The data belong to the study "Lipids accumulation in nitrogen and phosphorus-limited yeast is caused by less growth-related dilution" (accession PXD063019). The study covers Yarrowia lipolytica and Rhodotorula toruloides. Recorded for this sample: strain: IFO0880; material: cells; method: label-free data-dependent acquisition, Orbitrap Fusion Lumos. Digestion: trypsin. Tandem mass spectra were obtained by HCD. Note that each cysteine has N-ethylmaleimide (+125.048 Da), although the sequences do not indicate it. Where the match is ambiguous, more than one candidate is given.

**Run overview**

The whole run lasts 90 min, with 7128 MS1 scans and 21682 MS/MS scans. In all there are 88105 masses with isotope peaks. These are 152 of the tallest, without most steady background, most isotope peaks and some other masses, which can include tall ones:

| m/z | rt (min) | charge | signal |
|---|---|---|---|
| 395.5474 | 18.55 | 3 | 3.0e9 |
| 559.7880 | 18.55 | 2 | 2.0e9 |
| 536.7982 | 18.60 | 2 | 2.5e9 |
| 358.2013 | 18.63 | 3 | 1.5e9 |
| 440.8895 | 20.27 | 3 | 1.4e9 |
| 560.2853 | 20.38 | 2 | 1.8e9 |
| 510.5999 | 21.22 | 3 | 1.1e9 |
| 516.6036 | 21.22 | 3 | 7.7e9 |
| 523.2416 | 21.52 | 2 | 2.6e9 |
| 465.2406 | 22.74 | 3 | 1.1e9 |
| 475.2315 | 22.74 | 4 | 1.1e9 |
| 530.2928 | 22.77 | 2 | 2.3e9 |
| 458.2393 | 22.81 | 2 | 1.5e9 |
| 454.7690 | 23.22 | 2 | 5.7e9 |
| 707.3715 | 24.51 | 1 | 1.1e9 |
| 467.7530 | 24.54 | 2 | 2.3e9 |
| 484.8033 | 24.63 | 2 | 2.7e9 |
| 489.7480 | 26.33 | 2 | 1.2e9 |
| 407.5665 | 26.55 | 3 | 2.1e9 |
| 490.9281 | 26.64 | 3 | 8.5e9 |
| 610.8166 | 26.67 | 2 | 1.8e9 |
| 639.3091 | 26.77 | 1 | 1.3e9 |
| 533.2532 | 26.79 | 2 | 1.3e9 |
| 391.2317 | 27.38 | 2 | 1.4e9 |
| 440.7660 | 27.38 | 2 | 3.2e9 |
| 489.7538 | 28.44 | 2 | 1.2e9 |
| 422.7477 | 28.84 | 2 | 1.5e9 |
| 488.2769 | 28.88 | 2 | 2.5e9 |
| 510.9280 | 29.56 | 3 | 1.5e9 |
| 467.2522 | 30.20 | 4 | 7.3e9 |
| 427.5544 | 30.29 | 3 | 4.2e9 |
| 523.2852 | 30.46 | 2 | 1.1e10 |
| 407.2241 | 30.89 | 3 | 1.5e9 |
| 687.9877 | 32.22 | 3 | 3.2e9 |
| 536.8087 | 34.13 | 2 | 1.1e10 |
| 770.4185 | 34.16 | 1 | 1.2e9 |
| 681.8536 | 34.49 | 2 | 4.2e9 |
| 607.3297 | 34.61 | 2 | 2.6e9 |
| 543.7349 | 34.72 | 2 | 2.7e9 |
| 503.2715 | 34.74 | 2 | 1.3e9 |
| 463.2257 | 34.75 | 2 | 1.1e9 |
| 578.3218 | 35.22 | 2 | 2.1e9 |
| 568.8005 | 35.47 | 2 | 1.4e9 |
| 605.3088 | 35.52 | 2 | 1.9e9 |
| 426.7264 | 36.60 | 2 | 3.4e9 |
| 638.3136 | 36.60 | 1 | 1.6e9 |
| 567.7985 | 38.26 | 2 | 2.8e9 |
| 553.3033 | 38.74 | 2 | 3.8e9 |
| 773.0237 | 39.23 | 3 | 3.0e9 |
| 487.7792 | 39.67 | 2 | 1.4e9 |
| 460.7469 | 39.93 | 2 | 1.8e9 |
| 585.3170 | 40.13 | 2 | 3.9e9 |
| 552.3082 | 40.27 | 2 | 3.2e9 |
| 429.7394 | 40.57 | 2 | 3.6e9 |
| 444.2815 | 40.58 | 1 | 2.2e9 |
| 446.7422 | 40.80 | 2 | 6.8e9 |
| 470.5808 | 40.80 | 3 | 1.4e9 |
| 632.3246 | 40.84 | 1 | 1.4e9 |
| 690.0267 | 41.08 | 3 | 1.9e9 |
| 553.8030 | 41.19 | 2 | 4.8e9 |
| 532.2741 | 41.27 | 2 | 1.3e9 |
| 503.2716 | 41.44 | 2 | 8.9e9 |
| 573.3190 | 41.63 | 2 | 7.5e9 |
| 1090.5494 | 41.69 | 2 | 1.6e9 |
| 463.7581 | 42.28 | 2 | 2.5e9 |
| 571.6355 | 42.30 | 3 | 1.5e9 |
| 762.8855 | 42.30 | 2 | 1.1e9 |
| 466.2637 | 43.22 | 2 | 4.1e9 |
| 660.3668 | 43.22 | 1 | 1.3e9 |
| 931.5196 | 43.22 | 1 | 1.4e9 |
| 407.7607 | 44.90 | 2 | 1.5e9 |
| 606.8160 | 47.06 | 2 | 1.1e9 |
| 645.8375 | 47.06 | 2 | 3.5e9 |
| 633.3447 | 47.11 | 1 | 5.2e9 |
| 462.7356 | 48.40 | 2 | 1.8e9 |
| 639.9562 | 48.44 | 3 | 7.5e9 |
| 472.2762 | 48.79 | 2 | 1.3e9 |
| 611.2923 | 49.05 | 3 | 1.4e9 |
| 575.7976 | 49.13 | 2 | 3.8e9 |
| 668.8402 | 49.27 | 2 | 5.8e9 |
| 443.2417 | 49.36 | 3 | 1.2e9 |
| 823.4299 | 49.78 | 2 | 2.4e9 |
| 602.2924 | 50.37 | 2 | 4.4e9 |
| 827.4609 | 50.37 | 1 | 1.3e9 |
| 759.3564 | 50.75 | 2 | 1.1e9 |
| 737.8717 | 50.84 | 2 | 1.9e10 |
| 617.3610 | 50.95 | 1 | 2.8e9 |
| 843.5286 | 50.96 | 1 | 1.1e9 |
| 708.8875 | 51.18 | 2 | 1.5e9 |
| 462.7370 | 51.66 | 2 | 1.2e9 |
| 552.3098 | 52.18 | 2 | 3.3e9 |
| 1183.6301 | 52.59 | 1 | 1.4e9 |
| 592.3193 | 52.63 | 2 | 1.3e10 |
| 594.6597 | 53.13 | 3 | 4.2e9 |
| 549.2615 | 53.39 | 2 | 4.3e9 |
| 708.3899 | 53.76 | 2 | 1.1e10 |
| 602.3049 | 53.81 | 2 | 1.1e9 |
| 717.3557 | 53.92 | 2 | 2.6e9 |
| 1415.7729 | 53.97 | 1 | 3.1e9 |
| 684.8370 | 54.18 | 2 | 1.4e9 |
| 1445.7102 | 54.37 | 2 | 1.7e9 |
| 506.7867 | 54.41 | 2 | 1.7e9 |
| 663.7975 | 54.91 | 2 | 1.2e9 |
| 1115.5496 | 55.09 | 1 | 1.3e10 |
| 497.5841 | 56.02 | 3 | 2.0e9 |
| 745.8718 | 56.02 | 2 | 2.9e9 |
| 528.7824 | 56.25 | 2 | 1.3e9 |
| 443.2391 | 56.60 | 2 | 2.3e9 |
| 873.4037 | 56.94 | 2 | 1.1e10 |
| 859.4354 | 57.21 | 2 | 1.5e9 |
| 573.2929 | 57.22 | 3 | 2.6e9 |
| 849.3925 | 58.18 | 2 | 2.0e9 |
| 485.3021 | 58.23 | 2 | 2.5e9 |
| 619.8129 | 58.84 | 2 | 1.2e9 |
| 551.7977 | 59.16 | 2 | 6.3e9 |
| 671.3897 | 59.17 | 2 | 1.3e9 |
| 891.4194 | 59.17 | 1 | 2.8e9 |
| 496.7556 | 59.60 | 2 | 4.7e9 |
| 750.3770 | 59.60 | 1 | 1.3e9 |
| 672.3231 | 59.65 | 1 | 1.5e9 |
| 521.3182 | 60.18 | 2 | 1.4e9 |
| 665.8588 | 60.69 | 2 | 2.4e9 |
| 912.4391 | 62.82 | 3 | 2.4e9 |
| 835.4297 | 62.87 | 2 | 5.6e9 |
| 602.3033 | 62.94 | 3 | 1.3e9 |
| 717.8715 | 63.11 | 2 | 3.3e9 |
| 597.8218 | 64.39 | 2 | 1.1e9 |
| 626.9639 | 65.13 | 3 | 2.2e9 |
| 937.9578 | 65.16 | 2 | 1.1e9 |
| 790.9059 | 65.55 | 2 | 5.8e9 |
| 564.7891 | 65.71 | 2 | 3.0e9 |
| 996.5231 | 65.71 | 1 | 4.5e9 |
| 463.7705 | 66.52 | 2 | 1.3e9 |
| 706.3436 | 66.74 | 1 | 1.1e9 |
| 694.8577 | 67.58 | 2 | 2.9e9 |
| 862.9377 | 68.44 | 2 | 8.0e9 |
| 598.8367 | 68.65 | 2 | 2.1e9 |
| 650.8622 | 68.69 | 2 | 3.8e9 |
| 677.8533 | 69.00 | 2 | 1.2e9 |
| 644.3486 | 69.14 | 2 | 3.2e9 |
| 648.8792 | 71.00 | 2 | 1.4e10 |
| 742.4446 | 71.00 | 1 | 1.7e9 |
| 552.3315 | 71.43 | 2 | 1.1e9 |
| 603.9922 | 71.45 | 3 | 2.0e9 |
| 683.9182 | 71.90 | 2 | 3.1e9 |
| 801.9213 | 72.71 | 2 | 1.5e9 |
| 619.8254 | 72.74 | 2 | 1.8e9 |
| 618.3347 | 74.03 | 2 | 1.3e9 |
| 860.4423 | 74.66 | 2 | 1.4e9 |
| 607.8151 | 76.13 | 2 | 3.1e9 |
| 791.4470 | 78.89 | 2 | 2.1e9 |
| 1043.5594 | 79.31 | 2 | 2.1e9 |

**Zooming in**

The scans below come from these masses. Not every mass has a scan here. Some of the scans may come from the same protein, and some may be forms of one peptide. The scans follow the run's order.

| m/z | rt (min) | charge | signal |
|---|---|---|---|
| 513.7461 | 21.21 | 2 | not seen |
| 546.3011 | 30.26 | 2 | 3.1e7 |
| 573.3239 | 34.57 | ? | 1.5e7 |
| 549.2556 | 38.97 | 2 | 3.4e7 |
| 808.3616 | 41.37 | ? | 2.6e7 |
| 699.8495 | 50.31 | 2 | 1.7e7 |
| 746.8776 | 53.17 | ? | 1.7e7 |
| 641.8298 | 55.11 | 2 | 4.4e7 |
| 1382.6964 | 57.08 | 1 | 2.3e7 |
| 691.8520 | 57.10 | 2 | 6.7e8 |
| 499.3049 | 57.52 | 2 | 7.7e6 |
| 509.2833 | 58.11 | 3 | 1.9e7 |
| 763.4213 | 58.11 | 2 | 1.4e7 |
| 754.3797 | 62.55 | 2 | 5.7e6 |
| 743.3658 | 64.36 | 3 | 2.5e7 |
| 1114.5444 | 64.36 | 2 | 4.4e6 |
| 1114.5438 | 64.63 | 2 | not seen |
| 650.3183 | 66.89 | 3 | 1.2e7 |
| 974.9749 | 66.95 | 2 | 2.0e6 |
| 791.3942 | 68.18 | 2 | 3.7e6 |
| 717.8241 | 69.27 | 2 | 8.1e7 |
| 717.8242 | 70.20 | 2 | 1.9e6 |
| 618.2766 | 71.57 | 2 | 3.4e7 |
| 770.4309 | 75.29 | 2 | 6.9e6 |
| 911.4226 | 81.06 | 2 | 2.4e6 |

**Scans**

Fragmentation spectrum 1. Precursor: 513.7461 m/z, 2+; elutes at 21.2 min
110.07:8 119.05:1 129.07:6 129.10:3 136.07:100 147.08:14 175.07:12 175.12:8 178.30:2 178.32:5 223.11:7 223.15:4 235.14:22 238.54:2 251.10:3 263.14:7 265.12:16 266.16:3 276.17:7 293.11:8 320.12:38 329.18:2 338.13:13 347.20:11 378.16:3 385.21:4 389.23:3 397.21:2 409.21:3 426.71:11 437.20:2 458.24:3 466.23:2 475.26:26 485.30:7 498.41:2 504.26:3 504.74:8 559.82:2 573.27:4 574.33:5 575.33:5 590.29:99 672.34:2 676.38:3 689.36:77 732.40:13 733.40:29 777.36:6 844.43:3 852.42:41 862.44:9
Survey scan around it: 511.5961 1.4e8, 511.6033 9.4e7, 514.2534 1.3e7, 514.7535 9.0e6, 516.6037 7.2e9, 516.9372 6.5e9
Putative peptide: SSYVDQATR (prob. 99%)
Fragment annotation: 136.07 [Imm-Y]; 147.08 [a2]; 175.07 [b2]; 175.12 [y1]; 223.11 [SY-CO internal]; 235.14 [YV-CO internal]; 251.10 [SY internal]; 263.14 [YV internal]; 276.17 [y2]; 320.12 [b3-H2O]; 338.13 [b3]; 347.20 [y3]; 378.16 [YVD internal]; 426.71 [y7²⁺]; 437.20 [b4]; 458.24 [y4-NH3]; 475.26 [y4]; 504.74 [precursor-H2O²⁺]; 573.27 [y5-NH3]; 590.29 [y5]; 689.36 [y6]; 852.42 [y7]

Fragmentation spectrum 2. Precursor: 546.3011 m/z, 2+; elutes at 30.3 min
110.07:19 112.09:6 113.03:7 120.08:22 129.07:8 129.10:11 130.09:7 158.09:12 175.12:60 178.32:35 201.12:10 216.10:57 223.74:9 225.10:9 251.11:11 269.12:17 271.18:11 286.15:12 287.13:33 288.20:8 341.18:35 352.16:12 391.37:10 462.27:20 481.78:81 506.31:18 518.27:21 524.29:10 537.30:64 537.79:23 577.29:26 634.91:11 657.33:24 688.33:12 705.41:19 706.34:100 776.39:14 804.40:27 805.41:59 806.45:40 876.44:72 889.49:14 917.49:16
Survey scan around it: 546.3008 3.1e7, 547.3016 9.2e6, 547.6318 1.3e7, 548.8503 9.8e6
Putative peptide: ERTAQAFLR (prob. 95%)
Fragment annotation: 120.08 [Imm-F]; 158.09 [y1-NH3]; 175.12 [y1]; 269.12 [b2-NH3]; 271.18 [y2-NH3]; 286.15 [b2]; 288.20 [y2]; 481.78 [y8²⁺]; 506.31 [y4]; 537.30 [precursor-H2O²⁺]; 537.79 [precursor-NH3²⁺]; 657.33 [b6]; 705.41 [y6]; 804.40 [b7]; 806.45 [y7]; 889.49 [a8]; 917.49 [b8]

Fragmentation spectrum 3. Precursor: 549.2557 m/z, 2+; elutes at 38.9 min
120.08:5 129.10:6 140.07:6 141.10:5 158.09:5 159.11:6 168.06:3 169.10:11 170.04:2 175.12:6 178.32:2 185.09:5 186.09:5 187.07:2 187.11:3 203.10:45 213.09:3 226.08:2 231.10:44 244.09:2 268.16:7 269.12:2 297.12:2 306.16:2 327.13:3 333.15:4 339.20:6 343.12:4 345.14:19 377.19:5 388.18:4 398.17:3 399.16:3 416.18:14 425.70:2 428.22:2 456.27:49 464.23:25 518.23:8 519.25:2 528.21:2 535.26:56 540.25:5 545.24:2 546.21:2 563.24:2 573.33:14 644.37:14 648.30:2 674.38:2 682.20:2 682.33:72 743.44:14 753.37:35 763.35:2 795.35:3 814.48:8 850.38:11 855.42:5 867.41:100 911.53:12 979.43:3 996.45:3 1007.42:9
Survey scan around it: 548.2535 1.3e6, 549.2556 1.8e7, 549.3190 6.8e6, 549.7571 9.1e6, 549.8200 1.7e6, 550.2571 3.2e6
Putative peptide: TENAFASAMR (prob. 99%)
Fragment annotation: 120.08 [Imm-F]; 158.09 [y1-NH3]; 175.12 [y1]; 186.09 [NA internal]; 203.10 [a2]; 213.09 [b2-H2O]; 226.08 [EN-H2O internal]; 231.10 [b2]; 244.09 [EN internal]; 306.16 [y2]; 327.13 [b3-H2O]; 345.14 [b3]; 377.19 [y3]; 388.18 [a4]; 398.17 [b4-H2O]; 416.18 [b4]; 425.70 [y8-NH3²⁺]; 464.23 [y4]; 535.26 [y5]; 540.25 [precursor-H2O²⁺]; 545.24 [b5-H2O]; 546.21 [b5-NH3]; 563.24 [b5]; 682.33 [y6]; 753.37 [y7]; 850.38 [y8-NH3]; 867.41 [y8]; 979.43 [y9-NH3]; 996.45 [y9]

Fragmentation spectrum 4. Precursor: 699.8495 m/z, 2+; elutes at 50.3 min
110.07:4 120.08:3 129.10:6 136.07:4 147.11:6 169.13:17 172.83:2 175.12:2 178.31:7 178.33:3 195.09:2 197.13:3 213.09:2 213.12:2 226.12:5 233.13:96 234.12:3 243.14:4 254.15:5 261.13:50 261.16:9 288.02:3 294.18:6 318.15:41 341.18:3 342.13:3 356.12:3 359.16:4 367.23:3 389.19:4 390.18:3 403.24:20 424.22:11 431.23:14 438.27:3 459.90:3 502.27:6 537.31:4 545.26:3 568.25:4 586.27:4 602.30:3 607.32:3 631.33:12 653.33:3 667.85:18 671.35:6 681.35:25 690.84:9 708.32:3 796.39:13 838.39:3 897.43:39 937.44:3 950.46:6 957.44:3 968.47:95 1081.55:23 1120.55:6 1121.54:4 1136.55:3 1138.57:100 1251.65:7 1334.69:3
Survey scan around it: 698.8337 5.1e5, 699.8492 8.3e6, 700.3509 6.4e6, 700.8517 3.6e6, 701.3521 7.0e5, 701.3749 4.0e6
Putative peptide: M[Oxidation]IGIATDGSLYNK (prob. 99%)
Fragment annotation: 129.10 [y1-H2O]; 136.07 [Imm-Y]; 147.11 [y1]; 197.13 [b2-CH4SO]; 233.13 [a2]; 243.14 [y2-H2O]; 254.15 [b3-CH4SO]; 261.13 [b2]; 261.16 [y2]; 318.15 [b3]; 341.18 [y6²⁺]; 367.23 [b4-CH4SO]; 390.18 [y7-NH3²⁺]; 403.24 [a4]; 424.22 [y3]; 431.23 [b4]; 438.27 [b5-CH4SO]; 502.27 [b5]; 537.31 [y4]; 667.85 [precursor-CH4SO²⁺]; 681.35 [y6]; 690.84 [precursor-H2O²⁺]; 796.39 [y7]; 897.43 [y8]; 950.46 [y9-H2O]; 968.47 [y9]; 1081.55 [y10]; 1120.55 [b11-H2O]; 1121.54 [y11-NH3]; 1138.57 [y11]; 1251.65 [y12]

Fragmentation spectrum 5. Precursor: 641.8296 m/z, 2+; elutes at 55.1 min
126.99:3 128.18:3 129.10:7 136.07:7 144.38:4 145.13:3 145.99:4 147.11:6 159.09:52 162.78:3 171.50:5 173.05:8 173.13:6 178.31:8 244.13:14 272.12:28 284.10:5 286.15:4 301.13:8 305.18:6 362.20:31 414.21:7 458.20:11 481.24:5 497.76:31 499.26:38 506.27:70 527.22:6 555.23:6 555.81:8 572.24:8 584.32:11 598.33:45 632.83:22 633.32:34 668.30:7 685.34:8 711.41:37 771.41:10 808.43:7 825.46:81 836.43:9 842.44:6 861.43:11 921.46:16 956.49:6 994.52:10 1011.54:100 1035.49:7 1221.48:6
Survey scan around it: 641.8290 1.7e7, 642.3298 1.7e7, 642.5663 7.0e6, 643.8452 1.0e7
Putative peptide: DGVWNLVHGGTK (prob. 99%)
Fragment annotation: 129.10 [y1-H2O]; 147.11 [y1]; 159.09 [Imm-W]; 173.05 [b2]; 244.13 [a3]; 272.12 [b3]; 286.15 [VW internal]; 301.13 [WN internal]; 305.18 [y3]; 362.20 [y4]; 414.21 [WNL internal]; 458.20 [b4]; 497.76 [y9-NH3²⁺]; 499.26 [y5]; 506.27 [y9²⁺]; 555.81 [y10²⁺]; 572.24 [b5]; 584.32 [y11²⁺]; 598.33 [y6]; 632.83 [precursor-H2O²⁺]; 633.32 [precursor-NH3²⁺]; 668.30 [b6-NH3]; 685.34 [b6]; 711.41 [y7]; 808.43 [y8-NH3]; 825.46 [y8]; 921.46 [b8]; 1011.54 [y9]

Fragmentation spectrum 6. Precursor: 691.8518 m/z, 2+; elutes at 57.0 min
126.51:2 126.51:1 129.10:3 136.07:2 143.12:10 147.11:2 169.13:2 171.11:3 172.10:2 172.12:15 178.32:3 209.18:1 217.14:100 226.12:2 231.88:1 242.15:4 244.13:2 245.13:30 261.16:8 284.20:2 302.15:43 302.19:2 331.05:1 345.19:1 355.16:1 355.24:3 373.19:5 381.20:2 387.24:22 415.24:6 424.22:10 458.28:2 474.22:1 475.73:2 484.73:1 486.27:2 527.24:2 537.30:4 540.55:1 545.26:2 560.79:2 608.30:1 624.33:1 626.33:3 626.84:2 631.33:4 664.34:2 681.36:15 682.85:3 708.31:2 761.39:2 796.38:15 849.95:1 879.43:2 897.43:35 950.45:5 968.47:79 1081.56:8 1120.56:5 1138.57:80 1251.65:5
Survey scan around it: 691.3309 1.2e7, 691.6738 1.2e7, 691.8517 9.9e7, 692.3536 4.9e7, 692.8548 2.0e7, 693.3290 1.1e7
Compared with scan 4, this peptide measures about 16.00 Da lighter. Shared peaks include that scan's y4, y6, y7, y8, y9, y10, y11 and y12. Shifted by that mass: scan 4's b2 to 245.13, b3 to 302.15, b4 to 415.24, b5 to 486.27.
Putative peptide: MIGIATDGSLYNK (prob. 99%)
Fragment annotation: 129.10 [y1-H2O]; 136.07 [Imm-Y]; 143.12 [IG-CO internal]; 147.11 [y1]; 171.11 [IG internal]; 217.14 [a2]; 242.15 [GIA internal]; 244.13 [y2-NH3]; 245.13 [b2]; 261.16 [y2]; 284.20 [IGI internal]; 302.15 [b3]; 355.24 [IGIA internal]; 387.24 [a4]; 415.24 [b4]; 424.22 [y3]; 458.28 [a5]; 475.73 [y9-H2O²⁺]; 484.73 [y9²⁺]; 486.27 [b5]; 537.30 [y4]; 560.79 [y11-H2O²⁺]; 624.33 [y5]; 626.33 [y12²⁺]; 681.36 [y6]; 682.85 [precursor-H2O²⁺]; 796.38 [y7]; 879.43 [y8-H2O]; 897.43 [y8]; 950.45 [y9-H2O]; 968.47 [y9]; 1081.56 [y10]; 1120.56 [y11-H2O]; 1138.57 [y11]; 1251.65 [y12]

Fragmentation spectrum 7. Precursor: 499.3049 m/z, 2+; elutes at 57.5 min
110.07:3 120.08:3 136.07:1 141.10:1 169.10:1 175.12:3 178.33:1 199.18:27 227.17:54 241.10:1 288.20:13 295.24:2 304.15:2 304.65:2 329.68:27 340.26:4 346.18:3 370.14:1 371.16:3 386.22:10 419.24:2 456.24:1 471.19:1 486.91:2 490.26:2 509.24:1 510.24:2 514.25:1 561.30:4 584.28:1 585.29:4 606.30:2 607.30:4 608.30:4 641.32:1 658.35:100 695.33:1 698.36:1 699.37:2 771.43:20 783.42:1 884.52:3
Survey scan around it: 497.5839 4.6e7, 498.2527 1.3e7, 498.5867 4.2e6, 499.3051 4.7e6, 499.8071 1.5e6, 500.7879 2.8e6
Putative peptide: ILIPASDLR (prob. 99%)
Fragment annotation: 141.10 [PA-CO internal]; 169.10 [PA internal]; 175.12 [y1]; 199.18 [a2]; 227.17 [b2]; 288.20 [y2]; 329.68 [y6²⁺]; 340.26 [b3]; 371.16 [PASD internal]; 386.22 [y7²⁺]; 490.26 [y4]; 561.30 [y5]; 641.32 [y6-NH3]; 658.35 [y6]; 771.43 [y7]; 884.52 [y8]

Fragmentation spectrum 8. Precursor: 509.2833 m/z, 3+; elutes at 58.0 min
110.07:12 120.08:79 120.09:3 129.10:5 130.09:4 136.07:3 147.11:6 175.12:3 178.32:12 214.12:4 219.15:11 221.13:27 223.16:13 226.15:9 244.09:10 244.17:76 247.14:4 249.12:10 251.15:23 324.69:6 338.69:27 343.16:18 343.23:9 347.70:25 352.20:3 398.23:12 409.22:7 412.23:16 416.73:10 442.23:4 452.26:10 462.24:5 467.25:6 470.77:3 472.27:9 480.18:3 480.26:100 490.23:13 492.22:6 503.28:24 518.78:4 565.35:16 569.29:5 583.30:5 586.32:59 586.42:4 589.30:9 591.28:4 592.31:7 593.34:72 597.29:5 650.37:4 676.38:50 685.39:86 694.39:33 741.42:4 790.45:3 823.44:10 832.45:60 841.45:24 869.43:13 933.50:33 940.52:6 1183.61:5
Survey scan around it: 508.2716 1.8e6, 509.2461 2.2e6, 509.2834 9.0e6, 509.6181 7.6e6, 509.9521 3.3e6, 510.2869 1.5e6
Putative peptide: HITGAITFVNEVPK (prob. 99%)
Fragment annotation: 110.07 [Imm-H]; 120.08 [Imm-F]; 129.10 [y1-H2O]; 130.09 [y1-NH3]; 147.11 [y1]; 214.12 [VN internal]; 219.15 [FV-CO internal]; 221.13 [TF-CO internal]; 223.16 [a2]; 226.15 [y2-H2O]; 244.09 [NE internal]; 244.17 [y2]; 247.14 [FV internal]; 249.12 [TF internal]; 251.15 [b2]; 338.69 [b7-H2O²⁺]; 343.16 [VNE internal]; 343.23 [y3]; 347.70 [b7²⁺]; 352.20 [b3]; 409.22 [b4]; 412.23 [b8-H2O²⁺]; 416.73 [y7²⁺]; 442.23 [VNEV internal]; 452.26 [a5]; 462.24 [b5-H2O]; 467.25 [y8²⁺]; 470.77 [b9²⁺]; 472.27 [y4]; 480.26 [b5]; 490.23 [FVNE internal]; 503.28 [precursor-H2O³⁺]; 518.78 [b10-H2O²⁺]; 565.35 [a6]; 569.29 [y5-NH3]; 583.30 [b11-H2O²⁺]; 586.32 [y5]; 592.31 [b11²⁺]; 593.34 [b6]; 676.38 [b7-H2O]; 685.39 [y6]; 694.39 [b7]; 823.44 [b8-H2O]; 832.45 [y7]; 841.45 [b8]; 933.50 [y8]; 940.52 [b9]; 1183.61 [b11]

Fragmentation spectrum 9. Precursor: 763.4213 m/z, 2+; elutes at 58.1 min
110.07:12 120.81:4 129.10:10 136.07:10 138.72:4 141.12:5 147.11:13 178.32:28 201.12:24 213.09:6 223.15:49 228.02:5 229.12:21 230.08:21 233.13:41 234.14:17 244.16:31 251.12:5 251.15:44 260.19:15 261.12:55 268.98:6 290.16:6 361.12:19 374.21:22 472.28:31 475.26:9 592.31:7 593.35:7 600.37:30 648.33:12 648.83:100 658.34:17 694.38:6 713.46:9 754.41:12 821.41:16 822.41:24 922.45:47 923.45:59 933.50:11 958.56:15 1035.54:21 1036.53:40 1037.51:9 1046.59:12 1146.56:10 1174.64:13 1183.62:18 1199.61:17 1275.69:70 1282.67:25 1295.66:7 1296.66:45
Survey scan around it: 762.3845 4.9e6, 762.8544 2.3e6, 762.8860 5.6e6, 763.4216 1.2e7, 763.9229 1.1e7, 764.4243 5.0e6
Same neutral mass as scan 8, in a different charge state and at about the same time. Recurring here: scan 8's b6, b7, b11, b11²⁺, y1, y2, y4 and y8.
Putative peptide: HITGAITFVNEVPK (prob. 99%)
Fragment annotation: 110.07 [Imm-H]; 129.10 [y1-H2O]; 147.11 [y1]; 223.15 [a2]; 244.16 [y2]; 251.15 [b2]; 472.28 [y4]; 592.31 [b11²⁺]; 593.35 [b6]; 694.38 [b7]; 754.41 [precursor-H2O²⁺]; 933.50 [y8]; 1046.59 [y9]; 1174.64 [y11]; 1183.62 [b11]; 1275.69 [y12]; 1282.67 [b12]

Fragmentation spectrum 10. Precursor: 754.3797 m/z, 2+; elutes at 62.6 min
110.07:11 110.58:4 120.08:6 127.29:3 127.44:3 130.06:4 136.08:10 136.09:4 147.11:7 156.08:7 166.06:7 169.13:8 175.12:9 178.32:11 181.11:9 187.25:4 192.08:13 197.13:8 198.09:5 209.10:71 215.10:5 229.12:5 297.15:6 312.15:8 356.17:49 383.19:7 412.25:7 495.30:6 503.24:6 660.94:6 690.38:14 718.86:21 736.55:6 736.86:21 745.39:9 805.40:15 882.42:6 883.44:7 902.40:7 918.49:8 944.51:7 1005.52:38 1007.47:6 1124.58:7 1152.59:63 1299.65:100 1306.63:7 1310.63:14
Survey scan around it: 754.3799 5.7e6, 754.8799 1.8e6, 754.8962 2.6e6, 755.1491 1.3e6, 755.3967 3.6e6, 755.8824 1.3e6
Putative peptide: AHFFSLDTTIAER (prob. 99%)
Fragment annotation: 110.07 [Imm-H]; 120.08 [Imm-F]; 175.12 [y1]; 181.11 [a2]; 209.10 [b2]; 229.12 [LD internal]; 356.17 [b3]; 503.24 [b4]; 690.38 [y6]; 718.86 [y12²⁺]; 805.40 [y7]; 918.49 [y8]; 1005.52 [y9]; 1152.59 [y10]; 1299.65 [y11]

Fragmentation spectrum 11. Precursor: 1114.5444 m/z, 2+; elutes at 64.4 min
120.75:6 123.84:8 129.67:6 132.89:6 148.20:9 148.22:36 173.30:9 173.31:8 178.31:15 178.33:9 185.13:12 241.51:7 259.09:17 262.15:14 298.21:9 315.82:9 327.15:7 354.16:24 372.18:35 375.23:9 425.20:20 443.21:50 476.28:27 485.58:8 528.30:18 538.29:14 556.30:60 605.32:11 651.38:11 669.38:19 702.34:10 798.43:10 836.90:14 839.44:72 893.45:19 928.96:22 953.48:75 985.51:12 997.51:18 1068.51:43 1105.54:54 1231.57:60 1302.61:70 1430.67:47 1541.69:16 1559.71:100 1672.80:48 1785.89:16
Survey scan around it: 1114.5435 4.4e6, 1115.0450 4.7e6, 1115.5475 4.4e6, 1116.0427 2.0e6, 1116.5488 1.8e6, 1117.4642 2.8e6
Putative peptide: EELALIEQAYDNPHETLSR (prob. 99%)
Fragment annotation: 185.13 [LA internal]; 259.09 [b2]; 262.15 [y2]; 298.21 [LAL internal]; 354.16 [b3-H2O]; 372.18 [b3]; 375.23 [y3]; 425.20 [b4-H2O]; 443.21 [b4]; 476.28 [y4]; 528.30 [a5]; 538.29 [b5-H2O]; 556.30 [b5]; 605.32 [y5]; 651.38 [b6-H2O]; 669.38 [b6]; 798.43 [b7]; 836.90 [y14²⁺]; 839.44 [y7]; 893.45 [y15²⁺]; 928.96 [y16²⁺]; 953.48 [y8]; 985.51 [y17²⁺]; 997.51 [b9]; 1068.51 [y9]; 1105.54 [precursor-H2O²⁺]; 1231.57 [y10]; 1302.61 [y11]; 1430.67 [y12]; 1541.69 [y13-H2O]; 1559.71 [y13]; 1672.80 [y14]; 1785.89 [y15]

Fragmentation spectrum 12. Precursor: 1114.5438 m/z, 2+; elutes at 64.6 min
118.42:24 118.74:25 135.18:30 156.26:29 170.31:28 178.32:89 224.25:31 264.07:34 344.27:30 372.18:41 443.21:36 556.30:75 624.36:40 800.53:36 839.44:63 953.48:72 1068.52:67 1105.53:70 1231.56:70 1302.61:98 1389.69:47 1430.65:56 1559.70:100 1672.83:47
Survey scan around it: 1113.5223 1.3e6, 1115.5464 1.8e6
Same precursor as scan 11 and at about the same time. Shared peaks include that scan's y7, y8, y9, y10, y11, y12, y13 and y14.
Putative peptide: EELALIEQAYDNPHETLSR (prob. 99%)
Fragment annotation: 372.18 [b3]; 443.21 [b4]; 556.30 [b5]; 839.44 [y7]; 953.48 [y8]; 1068.52 [y9]; 1105.53 [precursor-H2O²⁺]; 1231.56 [y10]; 1302.61 [y11]; 1430.65 [y12]; 1559.70 [y13]; 1672.83 [y14]

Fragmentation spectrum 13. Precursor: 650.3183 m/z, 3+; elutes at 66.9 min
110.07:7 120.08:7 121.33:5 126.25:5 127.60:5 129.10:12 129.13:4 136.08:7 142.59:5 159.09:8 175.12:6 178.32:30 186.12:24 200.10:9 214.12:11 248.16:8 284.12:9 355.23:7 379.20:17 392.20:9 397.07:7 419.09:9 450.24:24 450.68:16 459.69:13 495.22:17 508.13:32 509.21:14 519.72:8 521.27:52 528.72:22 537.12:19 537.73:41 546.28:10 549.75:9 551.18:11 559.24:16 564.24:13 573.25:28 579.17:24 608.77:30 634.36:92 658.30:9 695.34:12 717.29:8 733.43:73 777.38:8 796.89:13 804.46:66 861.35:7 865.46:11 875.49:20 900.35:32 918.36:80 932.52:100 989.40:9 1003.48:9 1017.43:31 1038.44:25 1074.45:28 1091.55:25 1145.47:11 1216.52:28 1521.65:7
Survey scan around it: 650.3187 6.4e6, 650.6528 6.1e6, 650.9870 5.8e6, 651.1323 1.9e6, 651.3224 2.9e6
Putative peptide: TYHAEDGSGVGAAVIAAMTK (prob. 99%)
Fragment annotation: 110.07 [Imm-H]; 129.10 [y1-H2O]; 136.08 [Imm-Y]; 200.10 [GAA internal]; 214.12 [GVG internal]; 248.16 [y2]; 355.23 [AAVI internal]; 379.20 [y3]; 450.24 [y4]; 450.68 [b9-H2O²⁺]; 459.69 [b9²⁺]; 509.21 [b10²⁺]; 521.27 [y5]; 528.72 [b11-H2O²⁺]; 537.73 [b11²⁺]; 564.24 [b12-H2O²⁺]; 573.25 [b12²⁺]; 608.77 [b13²⁺]; 634.36 [y6]; 658.30 [b14²⁺]; 717.29 [b6]; 733.43 [y7]; 804.46 [y8]; 861.35 [b8]; 875.49 [y9]; 900.35 [b9-H2O]; 918.36 [b9]; 932.52 [y10]; 1017.43 [b10]; 1074.45 [b11]; 1145.47 [b12]; 1216.52 [b13]

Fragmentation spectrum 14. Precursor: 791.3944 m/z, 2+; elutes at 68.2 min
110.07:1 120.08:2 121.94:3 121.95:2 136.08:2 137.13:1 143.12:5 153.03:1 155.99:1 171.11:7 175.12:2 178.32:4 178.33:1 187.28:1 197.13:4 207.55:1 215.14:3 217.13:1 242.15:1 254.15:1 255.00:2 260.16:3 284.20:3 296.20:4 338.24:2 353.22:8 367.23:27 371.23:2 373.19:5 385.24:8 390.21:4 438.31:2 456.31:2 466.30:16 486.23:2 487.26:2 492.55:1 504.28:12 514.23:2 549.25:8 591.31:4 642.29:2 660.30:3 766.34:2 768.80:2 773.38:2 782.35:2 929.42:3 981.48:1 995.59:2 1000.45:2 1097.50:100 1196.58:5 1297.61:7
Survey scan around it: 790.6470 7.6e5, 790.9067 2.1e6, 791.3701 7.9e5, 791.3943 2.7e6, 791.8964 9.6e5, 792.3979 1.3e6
Putative peptide: unknown
Several fragments fit a peptide of similar m/z: AVITVPAYFNDSQR (2+, m/z 790.91): 171.11 [b2]; 175.12 [y1]; 284.20 [b3]; 385.24 [b4]; 390.21 [y3]; 766.34 [y6]; 1000.45 [y8]; 1097.50 [y9]; 1297.61 [y11]

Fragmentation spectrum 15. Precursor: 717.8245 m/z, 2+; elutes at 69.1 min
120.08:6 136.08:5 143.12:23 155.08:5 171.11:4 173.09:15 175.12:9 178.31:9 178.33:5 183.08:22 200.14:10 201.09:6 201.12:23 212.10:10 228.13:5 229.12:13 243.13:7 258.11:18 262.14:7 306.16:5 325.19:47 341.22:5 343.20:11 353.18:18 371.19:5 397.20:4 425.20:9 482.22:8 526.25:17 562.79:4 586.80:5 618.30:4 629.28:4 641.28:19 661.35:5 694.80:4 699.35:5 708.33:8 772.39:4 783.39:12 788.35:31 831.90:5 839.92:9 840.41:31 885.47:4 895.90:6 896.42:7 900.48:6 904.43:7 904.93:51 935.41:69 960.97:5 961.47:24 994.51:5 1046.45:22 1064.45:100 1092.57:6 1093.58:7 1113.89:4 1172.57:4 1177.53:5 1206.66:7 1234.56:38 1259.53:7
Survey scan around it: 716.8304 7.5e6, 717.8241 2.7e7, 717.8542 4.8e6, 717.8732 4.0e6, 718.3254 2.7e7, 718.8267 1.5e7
Putative peptide: EAGIEFFDTYDK (prob. 99%)
Fragment annotation: 120.08 [Imm-F]; 136.08 [Imm-Y]; 143.12 [GI-CO internal]; 171.11 [GI internal]; 173.09 [a2]; 183.08 [b2-H2O]; 201.09 [b2]; 243.13 [IE internal]; 258.11 [b3]; 262.14 [y2]; 343.20 [a4]; 353.18 [b4-H2O]; 371.19 [b4]; 425.20 [y3]; 482.22 [b5-H2O]; 526.25 [y4]; 641.28 [y5]; 788.35 [y6]; 935.41 [y7]; 1046.45 [y8-H2O]; 1064.45 [y8]; 1177.53 [y9]; 1234.56 [y10]

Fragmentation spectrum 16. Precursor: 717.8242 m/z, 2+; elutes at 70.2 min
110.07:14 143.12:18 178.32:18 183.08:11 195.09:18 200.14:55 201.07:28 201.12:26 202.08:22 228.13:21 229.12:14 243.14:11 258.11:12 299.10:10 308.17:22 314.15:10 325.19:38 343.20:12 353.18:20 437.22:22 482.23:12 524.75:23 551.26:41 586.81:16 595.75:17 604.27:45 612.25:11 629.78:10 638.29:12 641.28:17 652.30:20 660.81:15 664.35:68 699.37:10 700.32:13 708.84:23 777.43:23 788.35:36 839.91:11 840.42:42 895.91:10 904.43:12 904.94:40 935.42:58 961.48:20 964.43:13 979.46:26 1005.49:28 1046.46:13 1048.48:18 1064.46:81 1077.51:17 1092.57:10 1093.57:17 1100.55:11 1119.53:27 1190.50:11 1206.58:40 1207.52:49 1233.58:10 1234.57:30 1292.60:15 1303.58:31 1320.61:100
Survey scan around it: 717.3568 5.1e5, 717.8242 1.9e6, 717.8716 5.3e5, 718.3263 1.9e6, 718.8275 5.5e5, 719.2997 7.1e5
Same precursor as scan 15. Shared peaks include that scan's b3, y5, y6, y7, y8 and y10.
Putative peptide: EAGIEFFDTYDK (prob. 99%)
Fragment annotation: 183.08 [b2-H2O]; 258.11 [b3]; 353.18 [b4-H2O]; 482.23 [b5-H2O]; 641.28 [y5]; 788.35 [y6]; 935.42 [y7]; 1046.46 [y8-H2O]; 1064.46 [y8]; 1234.57 [y10]

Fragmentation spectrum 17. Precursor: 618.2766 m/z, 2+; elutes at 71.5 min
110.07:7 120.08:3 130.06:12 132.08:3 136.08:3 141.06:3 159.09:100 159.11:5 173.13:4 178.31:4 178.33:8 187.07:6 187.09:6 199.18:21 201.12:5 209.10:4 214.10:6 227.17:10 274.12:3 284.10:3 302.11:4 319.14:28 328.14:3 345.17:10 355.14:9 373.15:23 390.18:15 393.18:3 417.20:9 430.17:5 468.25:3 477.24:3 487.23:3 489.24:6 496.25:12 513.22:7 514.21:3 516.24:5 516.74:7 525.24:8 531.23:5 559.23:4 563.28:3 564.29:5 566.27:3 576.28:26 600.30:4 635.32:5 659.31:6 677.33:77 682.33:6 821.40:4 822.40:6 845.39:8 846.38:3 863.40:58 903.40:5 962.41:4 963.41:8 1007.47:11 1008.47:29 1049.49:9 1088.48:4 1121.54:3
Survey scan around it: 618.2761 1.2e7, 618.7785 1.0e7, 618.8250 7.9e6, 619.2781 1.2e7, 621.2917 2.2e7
Putative peptide: ADWWTSVAHY (prob. 99%)
Fragment annotation: 110.07 [Imm-H]; 136.08 [Imm-Y]; 159.09 [Imm-W]; 187.07 [b2]; 209.10 [AH internal]; 274.12 [DW-CO internal]; 302.11 [DW internal]; 319.14 [y2]; 355.14 [b3-H2O]; 373.15 [b3]; 390.18 [y3]; 489.24 [y4]; 516.24 [y8-H2O²⁺]; 525.24 [y8²⁺]; 531.23 [a4]; 559.23 [b4]; 576.28 [y5]; 659.31 [y6-H2O]; 677.33 [y6]; 845.39 [y7-H2O]; 846.38 [b7]; 863.40 [y7]; 1049.49 [y8]

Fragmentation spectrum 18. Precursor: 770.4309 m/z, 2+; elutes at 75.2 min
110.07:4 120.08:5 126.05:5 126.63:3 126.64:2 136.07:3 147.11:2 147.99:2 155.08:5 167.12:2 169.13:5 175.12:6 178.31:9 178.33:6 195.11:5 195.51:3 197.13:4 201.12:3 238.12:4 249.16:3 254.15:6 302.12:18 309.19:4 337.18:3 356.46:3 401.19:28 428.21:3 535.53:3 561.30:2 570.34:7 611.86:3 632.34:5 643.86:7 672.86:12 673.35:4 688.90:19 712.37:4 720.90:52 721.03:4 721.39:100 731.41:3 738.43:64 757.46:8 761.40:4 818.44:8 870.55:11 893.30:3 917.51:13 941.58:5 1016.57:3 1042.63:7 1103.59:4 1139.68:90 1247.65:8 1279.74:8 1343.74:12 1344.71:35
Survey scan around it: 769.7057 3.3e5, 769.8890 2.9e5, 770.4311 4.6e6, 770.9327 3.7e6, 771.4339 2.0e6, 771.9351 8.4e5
Putative peptide: VPGM[Oxidation]PTAIENIILR (prob. 99%)
Fragment annotation: 169.13 [a2]; 175.12 [y1]; 197.13 [b2]; 254.15 [b3]; 302.12 [PGM[Oxidation] internal]; 401.19 [b4]; 428.21 [AIEN internal]; 570.34 [y10²⁺]; 611.86 [y11-CH4SO²⁺]; 643.86 [y11²⁺]; 688.90 [y13-CH4SO²⁺]; 720.90 [y13²⁺]; 738.43 [precursor-CH4SO²⁺]; 757.46 [y6]; 870.55 [y7]; 941.58 [y8]; 1042.63 [y9]; 1139.68 [y10]; 1279.74 [y12-CH4SO]; 1343.74 [y12]

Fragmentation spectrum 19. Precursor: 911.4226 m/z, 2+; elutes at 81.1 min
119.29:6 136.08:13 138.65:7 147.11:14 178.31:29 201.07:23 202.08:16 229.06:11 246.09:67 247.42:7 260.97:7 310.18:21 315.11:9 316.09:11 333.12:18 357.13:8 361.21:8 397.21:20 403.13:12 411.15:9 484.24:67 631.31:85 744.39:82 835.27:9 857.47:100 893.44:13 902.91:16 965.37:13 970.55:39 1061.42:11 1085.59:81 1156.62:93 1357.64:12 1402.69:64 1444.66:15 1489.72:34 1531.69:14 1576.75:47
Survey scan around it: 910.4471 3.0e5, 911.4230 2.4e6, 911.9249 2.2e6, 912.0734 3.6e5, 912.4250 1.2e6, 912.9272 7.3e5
Putative peptide: M[Oxidation]NSSCADILLFSSYK at M+2 (prob. 95%)
Fragment annotation: 136.08 [Imm-Y]; 147.11 [y1]; 202.08 [NS internal]; 310.18 [y2]; 316.09 [SC internal]; 397.21 [y3]; 403.13 [SSC internal]; 484.24 [y4]; 631.31 [y5]; 744.39 [y6]; 857.47 [y7]; 970.55 [y8]; 1085.59 [y9]; 1156.62 [y10]

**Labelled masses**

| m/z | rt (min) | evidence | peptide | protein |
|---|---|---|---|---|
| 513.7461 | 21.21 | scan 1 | SSYVDQATR | Phosphotransferase (A0A0K3C5R0) |
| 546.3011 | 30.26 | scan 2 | ERTAQAFLR | PROCN (NUC071) domain-domain containing protein (A0A2T0A6H1) |
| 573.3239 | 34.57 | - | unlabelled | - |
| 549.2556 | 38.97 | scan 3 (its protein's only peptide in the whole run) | TENAFASAMR | Nuclear pore complex protein Nup85 (A0A0K3CAZ0) (rests on one peptide) |
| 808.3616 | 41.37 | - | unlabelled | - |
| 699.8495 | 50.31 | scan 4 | M[Oxidation]IGIATDGSLYNK | Phosphotransferase (A0A0K3C5R0) |
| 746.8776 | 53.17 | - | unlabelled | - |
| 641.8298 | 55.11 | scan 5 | DGVWNLVHGGTK | PROCN (NUC071) domain-domain containing protein (A0A2T0A6H1) |
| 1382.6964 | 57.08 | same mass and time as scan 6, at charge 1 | MIGIATDGSLYNK | Phosphotransferase (A0A0K3C5R0) |
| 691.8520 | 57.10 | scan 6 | MIGIATDGSLYNK | Phosphotransferase (A0A0K3C5R0) |
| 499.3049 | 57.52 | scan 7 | ILIPASDLR | PROCN (NUC071) domain-domain containing protein (A0A2T0A6H1) |
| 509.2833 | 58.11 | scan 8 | HITGAITFVNEVPK | PROCN (NUC071) domain-domain containing protein (A0A2T0A6H1) |
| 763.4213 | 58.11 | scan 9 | HITGAITFVNEVPK | PROCN (NUC071) domain-domain containing protein (A0A2T0A6H1) |
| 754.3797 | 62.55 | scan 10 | AHFFSLDTTIAER | Phosphotransferase (A0A0K3C5R0) |
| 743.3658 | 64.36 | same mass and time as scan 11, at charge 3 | EELALIEQAYDNPHETLSR | PROCN (NUC071) domain-domain containing protein (A0A2T0A6H1) |
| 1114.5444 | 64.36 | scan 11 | EELALIEQAYDNPHETLSR | PROCN (NUC071) domain-domain containing protein (A0A2T0A6H1) |
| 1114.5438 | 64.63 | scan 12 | EELALIEQAYDNPHETLSR | PROCN (NUC071) domain-domain containing protein (A0A2T0A6H1) |
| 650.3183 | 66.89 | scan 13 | TYHAEDGSGVGAAVIAAMTK | Phosphotransferase (A0A0K3C5R0) |
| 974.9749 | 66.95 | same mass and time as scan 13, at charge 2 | TYHAEDGSGVGAAVIAAMTK | Phosphotransferase (A0A0K3C5R0) |
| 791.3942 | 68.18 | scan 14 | unlabelled | - |
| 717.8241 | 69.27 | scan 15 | EAGIEFFDTYDK | PROCN (NUC071) domain-domain containing protein (A0A2T0A6H1) |
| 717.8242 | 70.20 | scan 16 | EAGIEFFDTYDK | PROCN (NUC071) domain-domain containing protein (A0A2T0A6H1) |
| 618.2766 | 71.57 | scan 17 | ADWWTSVAHY | PROCN (NUC071) domain-domain containing protein (A0A2T0A6H1) |
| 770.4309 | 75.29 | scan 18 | VPGM[Oxidation]PTAIENIILR | PROCN (NUC071) domain-domain containing protein (A0A2T0A6H1) |
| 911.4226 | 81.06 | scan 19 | M[Oxidation]NSSCADILLFSSYK at M+2 | PROCN (NUC071) domain-domain containing protein (A0A2T0A6H1) |

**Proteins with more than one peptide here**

- Scans 1, 4, 6, 10 and 13: 4 peptides of Phosphotransferase (FGENESH: predicted gene_2.69, A0A0K3C5R0). These scans cover residues 260-268, 405-417, 458-470 and 495-514 of its 525 residues.
- Scans 2, 5, 7, 8, 9, 11, 12, 15, 16, 17, 18 and 19: 9 peptides of PROCN (NUC071) domain-domain containing protein (AAT19DRAFT_15176, A0A2T0A6H1). These scans cover residues 97-110, 714-727, 733-742, 848-866, 879-890, 1197-1217, 1319-1327 and 1609-1623 of its 2321 residues.